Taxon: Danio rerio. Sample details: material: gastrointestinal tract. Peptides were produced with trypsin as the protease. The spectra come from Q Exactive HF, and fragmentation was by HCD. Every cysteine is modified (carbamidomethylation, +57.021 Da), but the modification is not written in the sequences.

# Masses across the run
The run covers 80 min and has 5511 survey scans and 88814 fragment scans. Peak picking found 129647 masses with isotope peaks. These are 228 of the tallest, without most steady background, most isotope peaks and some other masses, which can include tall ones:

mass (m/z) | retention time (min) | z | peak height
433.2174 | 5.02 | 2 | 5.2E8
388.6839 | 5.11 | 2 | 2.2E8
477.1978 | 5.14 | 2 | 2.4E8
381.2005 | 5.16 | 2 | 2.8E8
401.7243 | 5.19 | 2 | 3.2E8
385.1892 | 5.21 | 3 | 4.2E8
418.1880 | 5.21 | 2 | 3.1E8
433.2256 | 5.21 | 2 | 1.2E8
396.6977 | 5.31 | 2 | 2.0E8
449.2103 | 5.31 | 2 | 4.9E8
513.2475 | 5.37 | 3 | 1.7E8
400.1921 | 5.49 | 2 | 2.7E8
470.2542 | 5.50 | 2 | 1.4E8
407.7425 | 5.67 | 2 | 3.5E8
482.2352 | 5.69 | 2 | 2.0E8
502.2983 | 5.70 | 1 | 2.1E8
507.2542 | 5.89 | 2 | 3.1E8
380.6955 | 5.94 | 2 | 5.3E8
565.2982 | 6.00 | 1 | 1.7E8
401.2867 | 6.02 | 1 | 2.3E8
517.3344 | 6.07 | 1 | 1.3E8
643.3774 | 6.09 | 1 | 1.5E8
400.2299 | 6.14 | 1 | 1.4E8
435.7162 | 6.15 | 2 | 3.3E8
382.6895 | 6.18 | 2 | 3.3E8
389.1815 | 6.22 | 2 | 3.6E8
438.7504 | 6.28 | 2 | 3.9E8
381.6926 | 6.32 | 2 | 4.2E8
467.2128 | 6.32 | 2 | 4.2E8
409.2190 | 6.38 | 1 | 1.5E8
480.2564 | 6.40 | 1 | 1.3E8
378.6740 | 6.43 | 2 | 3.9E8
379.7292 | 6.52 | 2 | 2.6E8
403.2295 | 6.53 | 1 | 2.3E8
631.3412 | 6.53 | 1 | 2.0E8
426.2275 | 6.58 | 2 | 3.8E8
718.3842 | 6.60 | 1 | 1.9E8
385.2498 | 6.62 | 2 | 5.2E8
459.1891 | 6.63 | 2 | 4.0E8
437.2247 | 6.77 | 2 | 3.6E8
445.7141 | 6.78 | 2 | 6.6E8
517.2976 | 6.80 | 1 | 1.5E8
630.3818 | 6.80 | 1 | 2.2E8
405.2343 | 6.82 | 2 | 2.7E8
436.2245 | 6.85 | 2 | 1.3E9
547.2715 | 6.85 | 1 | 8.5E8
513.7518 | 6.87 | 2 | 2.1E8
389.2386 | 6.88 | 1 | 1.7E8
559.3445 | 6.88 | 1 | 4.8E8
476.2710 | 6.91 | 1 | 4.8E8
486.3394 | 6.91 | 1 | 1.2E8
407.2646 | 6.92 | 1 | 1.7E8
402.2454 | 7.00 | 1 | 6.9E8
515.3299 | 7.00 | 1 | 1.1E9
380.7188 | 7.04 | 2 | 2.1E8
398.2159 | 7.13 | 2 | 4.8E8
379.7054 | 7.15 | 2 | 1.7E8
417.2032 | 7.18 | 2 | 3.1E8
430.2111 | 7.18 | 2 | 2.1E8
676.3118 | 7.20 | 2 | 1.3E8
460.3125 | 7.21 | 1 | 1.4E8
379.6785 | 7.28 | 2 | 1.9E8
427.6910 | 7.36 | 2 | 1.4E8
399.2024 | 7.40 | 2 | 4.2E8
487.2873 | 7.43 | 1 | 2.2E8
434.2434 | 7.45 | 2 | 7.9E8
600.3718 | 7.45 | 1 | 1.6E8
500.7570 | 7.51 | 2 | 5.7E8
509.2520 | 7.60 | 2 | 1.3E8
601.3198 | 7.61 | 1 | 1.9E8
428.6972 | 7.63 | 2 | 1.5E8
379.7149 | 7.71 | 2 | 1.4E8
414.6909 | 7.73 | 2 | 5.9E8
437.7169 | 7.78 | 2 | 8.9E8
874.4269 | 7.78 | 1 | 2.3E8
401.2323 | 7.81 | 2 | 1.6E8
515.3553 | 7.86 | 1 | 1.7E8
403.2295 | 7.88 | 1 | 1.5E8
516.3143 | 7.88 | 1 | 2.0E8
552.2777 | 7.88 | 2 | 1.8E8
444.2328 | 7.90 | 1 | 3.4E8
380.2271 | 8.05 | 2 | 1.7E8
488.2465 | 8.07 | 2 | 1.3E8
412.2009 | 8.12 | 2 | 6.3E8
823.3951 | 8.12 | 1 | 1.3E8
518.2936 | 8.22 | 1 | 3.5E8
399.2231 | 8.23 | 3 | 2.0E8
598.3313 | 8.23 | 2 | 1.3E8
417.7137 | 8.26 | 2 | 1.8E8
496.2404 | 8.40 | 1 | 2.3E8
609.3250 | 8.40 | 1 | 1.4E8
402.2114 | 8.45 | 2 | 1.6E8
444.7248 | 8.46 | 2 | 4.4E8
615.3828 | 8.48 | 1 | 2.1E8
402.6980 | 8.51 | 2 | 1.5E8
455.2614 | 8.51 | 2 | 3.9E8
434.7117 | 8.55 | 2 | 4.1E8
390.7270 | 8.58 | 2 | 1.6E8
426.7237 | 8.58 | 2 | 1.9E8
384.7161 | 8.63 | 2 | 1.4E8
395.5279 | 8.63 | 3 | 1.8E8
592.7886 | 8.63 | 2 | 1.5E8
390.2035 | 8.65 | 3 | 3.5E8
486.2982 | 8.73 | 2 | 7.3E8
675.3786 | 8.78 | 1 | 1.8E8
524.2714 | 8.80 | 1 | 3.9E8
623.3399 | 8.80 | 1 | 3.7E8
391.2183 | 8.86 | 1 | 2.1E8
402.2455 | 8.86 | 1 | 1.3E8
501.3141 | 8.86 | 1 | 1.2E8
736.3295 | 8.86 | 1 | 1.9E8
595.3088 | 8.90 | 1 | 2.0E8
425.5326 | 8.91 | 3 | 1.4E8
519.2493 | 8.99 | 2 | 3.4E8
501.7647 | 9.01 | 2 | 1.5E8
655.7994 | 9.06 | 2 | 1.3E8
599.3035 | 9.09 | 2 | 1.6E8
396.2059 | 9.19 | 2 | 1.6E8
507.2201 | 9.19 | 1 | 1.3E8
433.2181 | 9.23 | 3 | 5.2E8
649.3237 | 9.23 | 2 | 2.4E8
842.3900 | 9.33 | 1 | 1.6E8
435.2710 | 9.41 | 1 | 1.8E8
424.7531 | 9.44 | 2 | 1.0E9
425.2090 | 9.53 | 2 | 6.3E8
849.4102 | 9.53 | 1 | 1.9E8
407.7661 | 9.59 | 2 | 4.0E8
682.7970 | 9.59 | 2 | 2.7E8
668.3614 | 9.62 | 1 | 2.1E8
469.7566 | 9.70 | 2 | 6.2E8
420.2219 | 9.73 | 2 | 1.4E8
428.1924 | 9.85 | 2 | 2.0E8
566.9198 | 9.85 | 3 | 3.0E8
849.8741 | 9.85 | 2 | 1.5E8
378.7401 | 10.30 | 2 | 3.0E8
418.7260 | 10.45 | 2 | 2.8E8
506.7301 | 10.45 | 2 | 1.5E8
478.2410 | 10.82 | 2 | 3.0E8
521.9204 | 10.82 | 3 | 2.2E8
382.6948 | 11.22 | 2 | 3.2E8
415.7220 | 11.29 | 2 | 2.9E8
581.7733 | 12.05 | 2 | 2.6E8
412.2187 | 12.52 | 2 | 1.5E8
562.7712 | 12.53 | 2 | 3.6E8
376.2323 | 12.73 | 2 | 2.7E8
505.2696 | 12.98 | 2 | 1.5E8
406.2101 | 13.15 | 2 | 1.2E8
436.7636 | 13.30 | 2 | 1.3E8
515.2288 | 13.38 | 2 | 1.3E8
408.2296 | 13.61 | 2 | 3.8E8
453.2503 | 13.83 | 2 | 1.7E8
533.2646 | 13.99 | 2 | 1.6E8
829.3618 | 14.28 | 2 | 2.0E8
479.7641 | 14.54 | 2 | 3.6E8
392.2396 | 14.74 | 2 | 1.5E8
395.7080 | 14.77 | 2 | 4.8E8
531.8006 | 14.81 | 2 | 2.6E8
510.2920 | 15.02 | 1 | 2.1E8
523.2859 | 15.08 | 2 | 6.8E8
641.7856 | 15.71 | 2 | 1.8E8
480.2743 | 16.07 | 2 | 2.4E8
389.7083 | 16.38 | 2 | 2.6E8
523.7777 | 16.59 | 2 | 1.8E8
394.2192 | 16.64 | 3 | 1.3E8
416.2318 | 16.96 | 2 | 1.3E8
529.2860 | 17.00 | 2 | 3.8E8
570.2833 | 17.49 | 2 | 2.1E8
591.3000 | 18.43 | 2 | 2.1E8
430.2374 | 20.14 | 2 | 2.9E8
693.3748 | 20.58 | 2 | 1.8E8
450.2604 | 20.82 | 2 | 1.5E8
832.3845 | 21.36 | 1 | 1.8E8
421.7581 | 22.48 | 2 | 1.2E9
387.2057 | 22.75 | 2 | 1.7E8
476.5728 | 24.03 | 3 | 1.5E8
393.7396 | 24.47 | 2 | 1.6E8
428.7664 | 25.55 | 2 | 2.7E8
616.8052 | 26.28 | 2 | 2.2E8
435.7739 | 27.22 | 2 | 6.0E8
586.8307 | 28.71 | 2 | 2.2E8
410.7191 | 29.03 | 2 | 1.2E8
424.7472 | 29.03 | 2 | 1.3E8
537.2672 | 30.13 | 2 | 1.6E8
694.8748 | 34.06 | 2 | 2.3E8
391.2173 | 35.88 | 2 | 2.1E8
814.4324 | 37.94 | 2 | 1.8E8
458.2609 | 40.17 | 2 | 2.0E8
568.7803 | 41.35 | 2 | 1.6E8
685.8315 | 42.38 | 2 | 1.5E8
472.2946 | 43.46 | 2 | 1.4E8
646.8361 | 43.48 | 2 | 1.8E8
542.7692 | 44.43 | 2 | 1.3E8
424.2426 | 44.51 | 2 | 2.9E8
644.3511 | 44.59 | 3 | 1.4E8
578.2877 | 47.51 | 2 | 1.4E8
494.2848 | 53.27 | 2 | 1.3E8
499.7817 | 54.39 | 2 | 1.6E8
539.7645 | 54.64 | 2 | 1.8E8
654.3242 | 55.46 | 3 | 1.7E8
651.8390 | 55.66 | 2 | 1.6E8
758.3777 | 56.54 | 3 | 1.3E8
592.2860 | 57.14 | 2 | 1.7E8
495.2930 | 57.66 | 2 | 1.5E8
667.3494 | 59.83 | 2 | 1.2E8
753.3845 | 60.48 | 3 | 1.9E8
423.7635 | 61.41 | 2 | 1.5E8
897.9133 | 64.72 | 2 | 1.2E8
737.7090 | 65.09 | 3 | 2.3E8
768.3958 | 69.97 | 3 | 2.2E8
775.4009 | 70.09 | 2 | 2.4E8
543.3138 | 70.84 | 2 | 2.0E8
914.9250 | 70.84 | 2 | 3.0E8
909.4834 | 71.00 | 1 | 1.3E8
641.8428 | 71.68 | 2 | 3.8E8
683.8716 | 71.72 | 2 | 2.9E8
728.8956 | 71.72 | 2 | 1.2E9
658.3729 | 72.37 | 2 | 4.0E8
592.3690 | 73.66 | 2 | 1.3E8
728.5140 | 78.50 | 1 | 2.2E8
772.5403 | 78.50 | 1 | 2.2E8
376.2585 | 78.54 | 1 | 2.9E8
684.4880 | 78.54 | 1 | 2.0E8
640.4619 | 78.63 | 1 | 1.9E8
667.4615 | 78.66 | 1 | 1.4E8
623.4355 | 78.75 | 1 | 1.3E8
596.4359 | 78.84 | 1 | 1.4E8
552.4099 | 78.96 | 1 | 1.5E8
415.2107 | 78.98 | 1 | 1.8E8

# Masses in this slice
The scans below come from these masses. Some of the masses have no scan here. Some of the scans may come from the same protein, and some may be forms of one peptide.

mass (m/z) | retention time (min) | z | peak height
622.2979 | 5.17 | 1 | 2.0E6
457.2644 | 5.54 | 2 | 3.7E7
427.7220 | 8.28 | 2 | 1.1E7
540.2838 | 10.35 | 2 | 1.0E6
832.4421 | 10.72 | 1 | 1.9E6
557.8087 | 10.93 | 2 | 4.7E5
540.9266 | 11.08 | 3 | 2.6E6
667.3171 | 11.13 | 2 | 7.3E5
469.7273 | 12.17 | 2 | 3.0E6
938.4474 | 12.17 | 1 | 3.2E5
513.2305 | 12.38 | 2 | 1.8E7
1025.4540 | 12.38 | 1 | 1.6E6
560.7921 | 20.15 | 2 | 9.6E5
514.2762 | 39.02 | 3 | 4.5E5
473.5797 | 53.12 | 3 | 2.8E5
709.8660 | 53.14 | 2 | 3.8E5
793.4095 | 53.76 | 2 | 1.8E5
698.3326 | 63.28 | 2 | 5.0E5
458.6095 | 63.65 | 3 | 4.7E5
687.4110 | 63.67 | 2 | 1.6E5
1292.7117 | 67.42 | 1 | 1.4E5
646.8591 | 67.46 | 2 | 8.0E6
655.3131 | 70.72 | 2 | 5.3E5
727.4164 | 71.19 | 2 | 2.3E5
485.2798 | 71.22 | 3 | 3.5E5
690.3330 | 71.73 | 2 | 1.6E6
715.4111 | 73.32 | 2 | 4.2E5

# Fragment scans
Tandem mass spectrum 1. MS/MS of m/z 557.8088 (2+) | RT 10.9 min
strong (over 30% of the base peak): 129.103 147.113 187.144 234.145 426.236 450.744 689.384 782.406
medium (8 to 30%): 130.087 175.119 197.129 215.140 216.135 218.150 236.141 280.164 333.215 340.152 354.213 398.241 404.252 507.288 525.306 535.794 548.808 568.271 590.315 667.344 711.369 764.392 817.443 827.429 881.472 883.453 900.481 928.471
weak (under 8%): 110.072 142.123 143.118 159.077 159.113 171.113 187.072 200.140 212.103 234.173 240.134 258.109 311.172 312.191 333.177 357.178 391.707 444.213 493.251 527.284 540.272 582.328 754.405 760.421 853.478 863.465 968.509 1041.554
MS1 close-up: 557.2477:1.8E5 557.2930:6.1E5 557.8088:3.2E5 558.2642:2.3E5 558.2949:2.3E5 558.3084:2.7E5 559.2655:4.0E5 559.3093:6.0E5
Assigned peaks: y1 147.113, y2 234.145, y4 404.252, y7 689.384, b4 426.236, b5 527.284, b7 711.369, b9 881.472, b10 968.509, y1-H2O 129.103, y1-NH3 130.087, y2-H2O 216.135, b9-H2O 863.465, a4 398.241, a9 853.478, precursor-H2O^2 548.808
Sequence: QPLSTPSVASK, 0.70 / QPLSTPSAVSK, 0.20
Two adjacent residues could be the other way round.

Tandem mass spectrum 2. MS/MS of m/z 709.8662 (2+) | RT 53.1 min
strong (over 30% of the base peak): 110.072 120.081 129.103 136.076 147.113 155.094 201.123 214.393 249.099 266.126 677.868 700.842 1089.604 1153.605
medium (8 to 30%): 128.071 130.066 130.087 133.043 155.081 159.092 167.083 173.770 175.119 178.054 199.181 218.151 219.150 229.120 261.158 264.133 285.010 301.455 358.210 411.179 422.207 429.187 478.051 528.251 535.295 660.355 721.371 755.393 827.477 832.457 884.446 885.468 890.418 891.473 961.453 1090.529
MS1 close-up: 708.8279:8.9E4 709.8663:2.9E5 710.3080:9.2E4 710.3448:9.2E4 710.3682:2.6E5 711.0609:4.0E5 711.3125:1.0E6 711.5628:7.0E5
Assigned peaks: y1 147.113, y2 218.151, y4 422.207, y5 535.295, y6 721.371, y8 891.473, y10 1153.605, b2 266.126, b3 429.187, b4 528.251, b7 884.446, y1-H2O 129.103, y1-NH3 130.087, y2-NH3 201.123, y4-CH4SO 358.210, y8-CH4SO 827.477, y10-CH4SO 1089.604, b2-NH3 249.099, b3-H2O 411.179, precursor-CH4SO^2 677.868, H immonium 110.072, Y immonium 136.076, W immonium 159.092
Sequence: HQYVGLWLGM[Oxidation]AK, 0.99

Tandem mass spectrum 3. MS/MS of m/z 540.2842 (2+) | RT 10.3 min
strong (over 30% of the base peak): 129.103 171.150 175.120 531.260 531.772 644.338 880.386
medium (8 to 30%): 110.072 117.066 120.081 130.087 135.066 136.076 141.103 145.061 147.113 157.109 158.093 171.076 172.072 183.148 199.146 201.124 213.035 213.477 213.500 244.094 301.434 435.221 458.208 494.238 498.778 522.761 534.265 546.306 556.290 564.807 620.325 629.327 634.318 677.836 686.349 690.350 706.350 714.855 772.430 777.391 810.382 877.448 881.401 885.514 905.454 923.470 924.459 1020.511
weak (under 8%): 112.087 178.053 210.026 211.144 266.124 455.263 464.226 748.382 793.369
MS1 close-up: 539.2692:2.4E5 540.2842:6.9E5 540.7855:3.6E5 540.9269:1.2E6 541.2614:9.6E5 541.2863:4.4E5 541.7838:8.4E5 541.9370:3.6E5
Assigned peaks: y1 175.120, y5 534.265, y7 810.382, y8 923.470, b4 546.306, b7 777.391, b8 905.454, y1-H2O 157.109, y1-NH3 158.093, precursor-NH3^2 531.772, R-NH3 immonium 112.087, F immonium 120.081
Sequence: RLFEGSSQR, 0.99

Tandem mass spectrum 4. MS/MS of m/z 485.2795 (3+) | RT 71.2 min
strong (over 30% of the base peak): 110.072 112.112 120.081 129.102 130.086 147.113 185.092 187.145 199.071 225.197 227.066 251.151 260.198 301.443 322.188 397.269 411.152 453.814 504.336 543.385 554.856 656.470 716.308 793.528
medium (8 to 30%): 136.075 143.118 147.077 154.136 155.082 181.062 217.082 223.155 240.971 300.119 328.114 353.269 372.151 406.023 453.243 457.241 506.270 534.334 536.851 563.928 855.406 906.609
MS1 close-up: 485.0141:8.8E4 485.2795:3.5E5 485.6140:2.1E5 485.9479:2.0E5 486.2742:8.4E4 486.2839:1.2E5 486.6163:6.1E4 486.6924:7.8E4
Assigned peaks: y1 147.113, y2 260.198, y3^2 187.145, y5 543.385, y6 656.470, y7 793.528, y7^2 397.269, y8 906.609, y8^2 453.814, y9^2 504.336, y10^2 554.856, y1-H2O 129.102, y1-NH3 130.086, b2-H2O 227.066, b3-H2O 328.114, a2 217.082, internal LH-CO 223.155, internal LH 251.151, internal TTLH 453.243, H immonium 110.072
Sequence: EDTTTLHILGLLK, 0.99

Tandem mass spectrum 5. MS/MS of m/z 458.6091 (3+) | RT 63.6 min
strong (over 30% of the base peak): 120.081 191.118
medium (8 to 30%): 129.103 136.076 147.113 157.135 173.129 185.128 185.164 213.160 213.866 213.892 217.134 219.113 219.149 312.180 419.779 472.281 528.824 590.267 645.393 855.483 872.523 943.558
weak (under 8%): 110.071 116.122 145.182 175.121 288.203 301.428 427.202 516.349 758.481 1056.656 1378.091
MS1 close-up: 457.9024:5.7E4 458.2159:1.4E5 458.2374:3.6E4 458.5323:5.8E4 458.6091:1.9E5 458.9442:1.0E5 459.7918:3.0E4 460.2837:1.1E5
Assigned peaks: y1 147.113, y4 516.349, y5 645.393, y6 758.481, y7 872.523, y8 943.558, y8^2 472.281, y9^2 528.824, b2 219.113, y1-H2O 129.103, y7-NH3 855.483, a2 191.118, internal LA-CO 157.135, internal LA 185.128, internal VL-CO 185.164, internal VL 213.160, F immonium 120.081
Sequence: AFVLANLEQLKK, 0.99

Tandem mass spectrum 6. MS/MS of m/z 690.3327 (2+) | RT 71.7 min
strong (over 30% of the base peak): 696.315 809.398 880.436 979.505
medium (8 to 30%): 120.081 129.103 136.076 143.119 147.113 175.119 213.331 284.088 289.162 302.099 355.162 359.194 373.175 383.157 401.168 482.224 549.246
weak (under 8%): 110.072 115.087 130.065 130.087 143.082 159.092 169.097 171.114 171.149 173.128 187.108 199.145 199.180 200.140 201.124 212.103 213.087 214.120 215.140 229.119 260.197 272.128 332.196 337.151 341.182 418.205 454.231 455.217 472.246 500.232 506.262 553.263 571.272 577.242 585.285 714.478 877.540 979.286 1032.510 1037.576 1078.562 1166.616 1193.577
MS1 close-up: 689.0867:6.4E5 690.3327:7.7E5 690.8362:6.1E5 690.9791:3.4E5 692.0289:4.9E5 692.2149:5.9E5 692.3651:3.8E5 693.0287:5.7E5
Assigned peaks: y1 175.119, y2 289.162, y3 418.205, y4 549.246, y5 696.315, y6 809.398, y7 880.436, y8 979.505, b3 302.099, b4 401.168, b5 500.232, b6 571.272, b3-H2O 284.088, b4-H2O 383.157, b5-H2O 482.224, b6-H2O 553.263, a4 373.175, internal VA-CO 143.119, internal VA 171.114, internal VV-CO 171.149, internal VV 199.145, internal ALF 332.196, F immonium 120.081
Sequence: EGDVVALFMENR, 0.99
Further peaks fit a co-eluting peptide: AAAQCYIDLIIK/2 at m/z 689.87, with b2 143.082, y1 147.113, b3 214.120, y2 260.197, y6 714.478, y7 877.540, y8 1037.576

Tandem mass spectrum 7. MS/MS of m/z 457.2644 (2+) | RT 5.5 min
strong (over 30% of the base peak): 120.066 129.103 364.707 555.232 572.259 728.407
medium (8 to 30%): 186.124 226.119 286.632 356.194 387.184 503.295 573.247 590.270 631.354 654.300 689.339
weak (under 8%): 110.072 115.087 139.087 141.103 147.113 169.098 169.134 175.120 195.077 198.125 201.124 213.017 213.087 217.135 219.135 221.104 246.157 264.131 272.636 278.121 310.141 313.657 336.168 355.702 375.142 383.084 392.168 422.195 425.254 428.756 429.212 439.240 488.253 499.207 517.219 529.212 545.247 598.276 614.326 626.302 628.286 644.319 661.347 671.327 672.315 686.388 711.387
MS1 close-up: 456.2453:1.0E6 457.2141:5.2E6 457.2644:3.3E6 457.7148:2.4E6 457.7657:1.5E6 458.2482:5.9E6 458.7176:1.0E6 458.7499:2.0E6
Assigned peaks: y1 175.120, y2 246.157, y4 503.295, y5 631.354, y6 728.407, y6^2 364.707, b2 186.124, y5-NH3 614.326, y6-NH3 711.387, y6-H2O^2 355.702, y6-NH3^2 356.194, b2-NH3 169.098, internal PQ-CO 198.125, internal PQ 226.119
Sequence: KGPQEKAR, 0.75

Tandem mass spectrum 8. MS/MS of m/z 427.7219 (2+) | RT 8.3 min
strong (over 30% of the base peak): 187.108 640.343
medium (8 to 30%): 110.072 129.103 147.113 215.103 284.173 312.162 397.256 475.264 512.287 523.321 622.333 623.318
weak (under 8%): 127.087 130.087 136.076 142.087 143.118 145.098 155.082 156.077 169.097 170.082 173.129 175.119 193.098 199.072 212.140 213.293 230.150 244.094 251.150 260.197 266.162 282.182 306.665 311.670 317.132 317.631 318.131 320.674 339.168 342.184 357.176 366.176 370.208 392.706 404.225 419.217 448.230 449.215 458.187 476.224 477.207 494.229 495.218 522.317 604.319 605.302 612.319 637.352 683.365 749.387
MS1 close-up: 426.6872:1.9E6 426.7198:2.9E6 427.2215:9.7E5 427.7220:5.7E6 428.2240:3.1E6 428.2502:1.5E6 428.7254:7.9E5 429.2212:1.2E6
Assigned peaks: y1 147.113, y2 284.173, y3 397.256, y4 512.287, y5 640.343, y5^2 320.674, y6^2 370.208, b2 215.103, b4 458.187, y1-H2O 129.103, y1-NH3 130.087, y2-H2O 266.162, y5-H2O 622.333, y5-NH3 623.318, y5-H2O^2 311.670, y5-NH3^2 312.162, a2 187.108, internal QD 244.094, internal LH 251.150, internal QDL 357.176, internal DLH 366.176, H immonium 110.072
Sequence: DVQDLHK, 0.99

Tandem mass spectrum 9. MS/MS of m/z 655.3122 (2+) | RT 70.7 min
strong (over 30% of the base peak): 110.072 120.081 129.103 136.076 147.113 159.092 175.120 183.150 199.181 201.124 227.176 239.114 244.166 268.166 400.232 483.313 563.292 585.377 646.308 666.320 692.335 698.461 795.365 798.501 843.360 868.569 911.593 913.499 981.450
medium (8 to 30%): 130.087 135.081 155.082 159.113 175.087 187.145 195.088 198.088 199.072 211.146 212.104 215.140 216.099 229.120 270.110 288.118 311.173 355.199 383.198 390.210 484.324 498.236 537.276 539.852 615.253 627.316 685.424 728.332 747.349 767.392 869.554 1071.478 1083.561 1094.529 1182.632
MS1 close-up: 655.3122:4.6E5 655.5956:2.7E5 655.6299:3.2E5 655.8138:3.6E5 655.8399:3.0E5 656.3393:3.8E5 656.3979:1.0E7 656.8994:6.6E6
Assigned peaks: y1 175.120, y3 390.210, y4 537.276, y5 666.320, y6 795.365, y7 981.450, y8 1094.529, b2 216.099, b2-H2O 198.088, b2-NH3 199.072, b3-H2O 311.173, b4-NH3 498.236, precursor-H2O^2 646.308, F immonium 120.081, W immonium 159.092
Sequence: QSIWEEFTNR, 0.99

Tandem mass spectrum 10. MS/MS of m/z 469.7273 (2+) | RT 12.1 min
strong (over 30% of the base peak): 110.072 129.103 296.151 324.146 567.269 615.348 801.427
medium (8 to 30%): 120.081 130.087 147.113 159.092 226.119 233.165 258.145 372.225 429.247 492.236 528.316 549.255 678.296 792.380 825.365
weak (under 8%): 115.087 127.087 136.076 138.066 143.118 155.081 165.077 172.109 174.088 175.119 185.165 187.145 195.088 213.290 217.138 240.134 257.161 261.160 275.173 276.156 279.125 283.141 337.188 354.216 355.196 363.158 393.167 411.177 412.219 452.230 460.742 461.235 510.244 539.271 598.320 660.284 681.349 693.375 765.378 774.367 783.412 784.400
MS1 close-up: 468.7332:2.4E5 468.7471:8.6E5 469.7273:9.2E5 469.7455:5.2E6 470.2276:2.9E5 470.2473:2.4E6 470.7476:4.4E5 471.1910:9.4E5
Assigned peaks: y1 147.113, y2 276.156, y4 492.236, y5 549.255, y6 678.296, y7 825.365, b2 261.160, y1-H2O 129.103, y1-NH3 130.087, y2-H2O 258.145, y6-H2O 660.284, a2 233.165, F immonium 120.081
Sequence: IFEGTDEK, 0.99

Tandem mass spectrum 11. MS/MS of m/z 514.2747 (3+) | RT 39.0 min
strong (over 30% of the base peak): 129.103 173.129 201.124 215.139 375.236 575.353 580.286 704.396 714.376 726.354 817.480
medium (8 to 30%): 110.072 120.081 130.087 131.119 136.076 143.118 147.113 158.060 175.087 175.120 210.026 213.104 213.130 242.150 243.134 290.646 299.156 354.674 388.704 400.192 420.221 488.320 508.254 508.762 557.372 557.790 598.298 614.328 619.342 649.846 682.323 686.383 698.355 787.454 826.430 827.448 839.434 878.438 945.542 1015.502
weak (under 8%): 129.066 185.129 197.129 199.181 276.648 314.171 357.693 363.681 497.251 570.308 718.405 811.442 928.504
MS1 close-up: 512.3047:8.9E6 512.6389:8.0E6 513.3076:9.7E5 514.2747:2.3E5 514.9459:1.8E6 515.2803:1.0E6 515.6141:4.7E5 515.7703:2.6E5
Assigned peaks: y1 147.113, y6 619.342, y7 718.405, y8 878.438, y9 1015.502, y9^2 508.254, y10^2 557.790, y11^2 614.328, y12^2 649.846, y13^2 714.376, b2 243.134, b3 314.171, y1-H2O 129.103, y1-NH3 130.087, y2-NH3 201.124, a2 215.139, H immonium 110.072
Sequence: LEALVHCVNISSAK, 0.99

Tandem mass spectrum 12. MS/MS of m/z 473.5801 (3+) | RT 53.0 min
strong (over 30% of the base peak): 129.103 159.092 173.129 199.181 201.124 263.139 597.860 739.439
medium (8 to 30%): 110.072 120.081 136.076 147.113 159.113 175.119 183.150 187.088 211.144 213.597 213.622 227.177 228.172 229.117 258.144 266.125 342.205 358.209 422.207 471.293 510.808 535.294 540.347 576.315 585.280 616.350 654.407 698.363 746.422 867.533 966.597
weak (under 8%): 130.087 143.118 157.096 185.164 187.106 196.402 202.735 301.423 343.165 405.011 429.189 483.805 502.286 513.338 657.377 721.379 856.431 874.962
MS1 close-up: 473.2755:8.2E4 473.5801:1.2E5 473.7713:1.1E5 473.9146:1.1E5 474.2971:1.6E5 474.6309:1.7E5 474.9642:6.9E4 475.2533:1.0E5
Same neutral mass as scan 2, at another charge and at about the same time. The peaks in common include that scan's b2, b3, y1, y4, y5 and y6.
Assigned peaks: y1 147.113, y4 422.207, y5 535.294, y6 721.379, b2 266.125, b3 429.189, b5 585.280, b6 698.363, y1-H2O 129.103, y1-NH3 130.087, y2-NH3 201.124, y4-CH4SO 358.209, y5-CH4SO 471.293, y6-CH4SO 657.377, H immonium 110.072, Y immonium 136.076, W immonium 159.092
Sequence: HQYVGLWLGM[Oxidation]AK, 0.99

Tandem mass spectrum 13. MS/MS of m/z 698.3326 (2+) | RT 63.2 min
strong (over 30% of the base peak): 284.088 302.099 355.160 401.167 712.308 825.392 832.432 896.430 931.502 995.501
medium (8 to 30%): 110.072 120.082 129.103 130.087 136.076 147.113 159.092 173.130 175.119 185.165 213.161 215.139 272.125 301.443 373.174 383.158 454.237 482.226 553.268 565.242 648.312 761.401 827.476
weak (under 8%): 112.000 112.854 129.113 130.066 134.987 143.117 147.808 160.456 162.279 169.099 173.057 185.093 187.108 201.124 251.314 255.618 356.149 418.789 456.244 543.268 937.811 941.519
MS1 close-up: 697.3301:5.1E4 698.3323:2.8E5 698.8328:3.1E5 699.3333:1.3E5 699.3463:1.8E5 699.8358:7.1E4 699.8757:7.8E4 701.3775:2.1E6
Compared with scan 6, the neutral mass is about 16.00 Da heavier. Recurring here: that scan's b3, b4 and y1. Shifted by that mass: that scan's y4 to 565.242, y5 to 712.308, y6 to 825.392, y7 to 896.430, y8 to 995.501.
Assigned peaks: y1 175.119, y4 565.242, y5 712.308, y6 825.392, y7 896.430, y8 995.501, b3 302.099, b4 401.167, y5-CH4SO 648.312, y7-CH4SO 832.432, y8-CH4SO 931.502, b3-H2O 284.088, b4-H2O 383.158, b5-H2O 482.226, a4 373.174, internal GD 173.057, internal GDV 272.125, F immonium 120.082, R immonium 129.113
Sequence: EGDVVALFM[Oxidation]ENR, 0.99

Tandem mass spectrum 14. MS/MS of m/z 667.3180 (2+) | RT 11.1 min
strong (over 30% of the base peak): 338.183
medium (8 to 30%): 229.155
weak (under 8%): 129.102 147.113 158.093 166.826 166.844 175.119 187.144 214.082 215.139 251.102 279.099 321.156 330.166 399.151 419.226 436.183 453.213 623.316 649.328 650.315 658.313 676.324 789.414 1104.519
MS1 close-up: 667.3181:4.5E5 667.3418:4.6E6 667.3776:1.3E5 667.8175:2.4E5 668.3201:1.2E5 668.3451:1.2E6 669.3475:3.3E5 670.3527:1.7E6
Assigned peaks: y1 147.113, y4 419.226, y6 676.324, y7 789.414, y10 1104.519, b6 658.313, y1-H2O 129.102, b4-NH3 399.151
Sequence: QTADELEQSGQK, 0.90

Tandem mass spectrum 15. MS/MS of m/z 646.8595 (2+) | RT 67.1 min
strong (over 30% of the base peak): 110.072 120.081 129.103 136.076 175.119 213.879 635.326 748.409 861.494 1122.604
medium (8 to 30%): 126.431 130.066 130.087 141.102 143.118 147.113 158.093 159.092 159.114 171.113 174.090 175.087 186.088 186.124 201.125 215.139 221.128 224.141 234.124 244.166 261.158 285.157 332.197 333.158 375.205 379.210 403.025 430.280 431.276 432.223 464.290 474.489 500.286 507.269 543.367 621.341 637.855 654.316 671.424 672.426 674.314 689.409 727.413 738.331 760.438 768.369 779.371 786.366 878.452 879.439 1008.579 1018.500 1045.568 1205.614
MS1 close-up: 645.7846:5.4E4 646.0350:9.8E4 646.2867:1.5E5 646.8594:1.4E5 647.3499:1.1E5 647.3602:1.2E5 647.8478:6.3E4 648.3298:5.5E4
Assigned peaks: y1 175.119, y3 379.210, y4 507.269, y5 635.326, y6 748.409, y7 861.494, y8 1008.579, y9 1122.604, b2 171.113, b3 285.157, b4 432.223, y1-NH3 158.093, a2 143.118, precursor-H2O^2 637.855, internal ANF 333.158, internal NFL 375.205, F immonium 120.081
Sequence: VANFLLQQGFR, 0.99

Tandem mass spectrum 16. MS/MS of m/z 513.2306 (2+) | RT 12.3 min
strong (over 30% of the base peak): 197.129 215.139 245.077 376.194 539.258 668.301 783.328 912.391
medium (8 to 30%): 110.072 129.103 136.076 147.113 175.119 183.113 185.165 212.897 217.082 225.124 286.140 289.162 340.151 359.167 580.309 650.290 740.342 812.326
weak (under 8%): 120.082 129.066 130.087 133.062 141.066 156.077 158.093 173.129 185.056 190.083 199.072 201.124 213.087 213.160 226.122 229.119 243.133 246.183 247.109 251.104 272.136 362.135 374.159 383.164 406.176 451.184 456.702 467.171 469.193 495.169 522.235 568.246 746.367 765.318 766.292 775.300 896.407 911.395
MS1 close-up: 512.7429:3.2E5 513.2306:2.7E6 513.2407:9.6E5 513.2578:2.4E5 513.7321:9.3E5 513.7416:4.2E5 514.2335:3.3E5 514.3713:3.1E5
Assigned peaks: y1 175.119, y2 289.162, y3 376.194, y4 539.258, y5 668.301, y6 783.328, y7 896.407, b2 243.133, y1-NH3 158.093, y2-NH3 272.136, y3-NH3 359.167, y4-NH3 522.235, y5-H2O 650.290, y6-H2O 765.318, y6-H2O^2 383.164, b2-H2O 225.124, b3-H2O 340.151, b4-H2O 469.193, a2 215.139, internal LD-CO 201.124, internal DE-CO 217.082, internal LD 229.119, internal DE 245.077, internal YS 251.104, Y immonium 136.076
Sequence: ELDEYSNR, 0.99

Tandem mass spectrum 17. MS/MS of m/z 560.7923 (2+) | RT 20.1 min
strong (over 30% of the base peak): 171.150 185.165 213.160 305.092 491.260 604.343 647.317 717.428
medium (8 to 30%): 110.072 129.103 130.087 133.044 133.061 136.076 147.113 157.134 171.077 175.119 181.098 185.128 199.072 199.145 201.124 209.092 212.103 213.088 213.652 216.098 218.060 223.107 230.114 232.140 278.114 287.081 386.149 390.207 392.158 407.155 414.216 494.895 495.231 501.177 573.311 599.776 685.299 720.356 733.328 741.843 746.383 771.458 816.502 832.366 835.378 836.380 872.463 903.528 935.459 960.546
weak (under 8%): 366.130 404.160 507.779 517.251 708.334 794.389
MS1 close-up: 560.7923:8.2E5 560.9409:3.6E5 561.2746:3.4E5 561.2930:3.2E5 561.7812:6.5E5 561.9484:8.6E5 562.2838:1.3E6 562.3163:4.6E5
Assigned peaks: y1 175.119, y4 390.207, y5 491.260, y6 604.343, y7 717.428, y8 816.502, y9 903.528, y10 960.546, b2 218.060, b3 305.092, b4 404.160, b5 517.251, b3-H2O 287.081, b4-H2O 386.149, a1 133.044, internal TGA-H2O 212.103, internal GAS 216.098, internal TGA 230.114
Sequence: CGSVLITGASR, 0.99

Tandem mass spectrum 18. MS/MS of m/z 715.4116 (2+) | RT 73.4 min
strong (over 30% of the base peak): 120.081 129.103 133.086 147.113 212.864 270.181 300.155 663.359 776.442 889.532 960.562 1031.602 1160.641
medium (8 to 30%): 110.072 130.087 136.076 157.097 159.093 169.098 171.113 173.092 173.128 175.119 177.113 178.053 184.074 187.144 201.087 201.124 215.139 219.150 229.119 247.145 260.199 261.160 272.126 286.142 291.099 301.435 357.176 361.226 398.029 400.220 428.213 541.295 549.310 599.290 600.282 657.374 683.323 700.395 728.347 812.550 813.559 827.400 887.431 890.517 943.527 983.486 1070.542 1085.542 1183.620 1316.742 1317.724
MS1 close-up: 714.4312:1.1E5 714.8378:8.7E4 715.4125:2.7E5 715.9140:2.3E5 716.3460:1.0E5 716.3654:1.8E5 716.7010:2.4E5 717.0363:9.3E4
Assigned peaks: y1 175.119, y4 549.310, y5 663.359, y6 776.442, y7 889.532, y8 960.562, y9 1031.602, y10 1160.641, y12 1316.742, b2 171.113, b3 270.181, b6 541.295, y8-NH3 943.527, internal GV-CO 129.103, internal GV 157.097, internal EA-CO 173.092, internal EA 201.087, internal VE-CO 201.124, internal VE 229.119, internal EAA 272.126, internal GVE 286.142, internal VEA 300.155, internal GVEA 357.176, F immonium 120.081
Sequence: IGVEAALINFNLR, 0.99

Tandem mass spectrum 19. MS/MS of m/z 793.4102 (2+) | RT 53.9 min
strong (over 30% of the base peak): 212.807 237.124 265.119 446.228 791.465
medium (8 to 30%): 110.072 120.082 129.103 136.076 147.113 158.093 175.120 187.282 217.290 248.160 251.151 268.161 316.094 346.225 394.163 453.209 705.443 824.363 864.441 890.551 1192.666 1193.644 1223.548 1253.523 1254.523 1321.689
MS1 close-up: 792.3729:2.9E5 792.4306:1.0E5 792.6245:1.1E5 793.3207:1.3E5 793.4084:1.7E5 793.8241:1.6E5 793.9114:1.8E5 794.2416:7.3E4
Assigned peaks: y1 147.113, y2 248.160, y7 791.465, y8 890.551, y11 1192.666, y12 1321.689, b2 265.119, b3 394.163, y1-H2O 129.103, a2 237.124, F immonium 120.082, Y immonium 136.076
Sequence: TYESNTVSPLFVTK, 0.90

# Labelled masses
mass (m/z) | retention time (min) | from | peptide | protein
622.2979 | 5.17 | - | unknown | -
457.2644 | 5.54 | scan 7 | KGPQEKAR (uncertain) | -
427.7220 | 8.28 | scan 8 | DVQDLHK | parga
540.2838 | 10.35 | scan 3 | RLFEGSSQR | parga
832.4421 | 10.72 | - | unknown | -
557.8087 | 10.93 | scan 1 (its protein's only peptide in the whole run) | QPLSTPSVASK (uncertain) | Uncharacterized protein (A0AC58J8S4), if the peptide is right (rests on one peptide)
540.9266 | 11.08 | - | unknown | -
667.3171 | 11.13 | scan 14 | QTADELEQSGQK | rrp12
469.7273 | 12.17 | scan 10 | IFEGTDEK | slc27a4
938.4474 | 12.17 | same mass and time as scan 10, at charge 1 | IFEGTDEK | slc27a4
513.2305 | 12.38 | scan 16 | ELDEYSNR | slc27a4
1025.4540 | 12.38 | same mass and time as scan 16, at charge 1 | ELDEYSNR | slc27a4
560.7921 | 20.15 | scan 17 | CGSVLITGASR | Uncharacterized protein LOC550490 (Q568E7)
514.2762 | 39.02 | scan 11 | LEALVHCVNISSAK | slc27a4
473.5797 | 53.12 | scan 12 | HQYVGLWLGM[Oxidation]AK | slc27a4
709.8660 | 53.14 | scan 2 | HQYVGLWLGM[Oxidation]AK | slc27a4
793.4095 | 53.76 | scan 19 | TYESNTVSPLFVTK | Uncharacterized protein LOC550490 (Q568E7)
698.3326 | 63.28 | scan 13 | EGDVVALFM[Oxidation]ENR | slc27a4
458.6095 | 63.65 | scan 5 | AFVLANLEQLKK | rrp12
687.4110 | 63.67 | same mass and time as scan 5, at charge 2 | AFVLANLEQLKK | rrp12
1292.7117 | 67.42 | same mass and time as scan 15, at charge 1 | VANFLLQQGFR | slc27a4
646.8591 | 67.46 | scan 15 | VANFLLQQGFR | slc27a4
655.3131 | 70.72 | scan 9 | QSIWEEFTNR | slc27a4
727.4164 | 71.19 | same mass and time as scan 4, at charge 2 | EDTTTLHILGLLK | rrp12
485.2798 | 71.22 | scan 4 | EDTTTLHILGLLK | rrp12
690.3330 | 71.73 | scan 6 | EGDVVALFMENR | slc27a4
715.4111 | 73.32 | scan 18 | IGVEAALINFNLR | slc27a4

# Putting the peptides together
- Scans 2, 6, 9, 10, 11, 12, 13, 15, 16 and 18: 8 peptides of Arachidonate--CoA ligase (slc27a4, Q567D7). These scans cover residues 94-101, 106-175 and 365-374 of its 643 residues.
- Scans 3 and 8: 2 peptides of poly(ADP-ribose) glycohydrolase (parga, E7F2B6). These scans cover residues 457-465 and 704-710 of its 777 residues.
- Scans 4, 5 and 14: 3 peptides of RRP12-like protein (rrp12, Q4KMF4). These scans cover residues 297-309, 596-607 and 805-816 of its 1283 residues.
- Scans 17 and 19: 2 peptides of Uncharacterized protein LOC550490 (zgc:86794, Q568E7). These scans cover residues 8-18 and 116-129 of its 255 residues.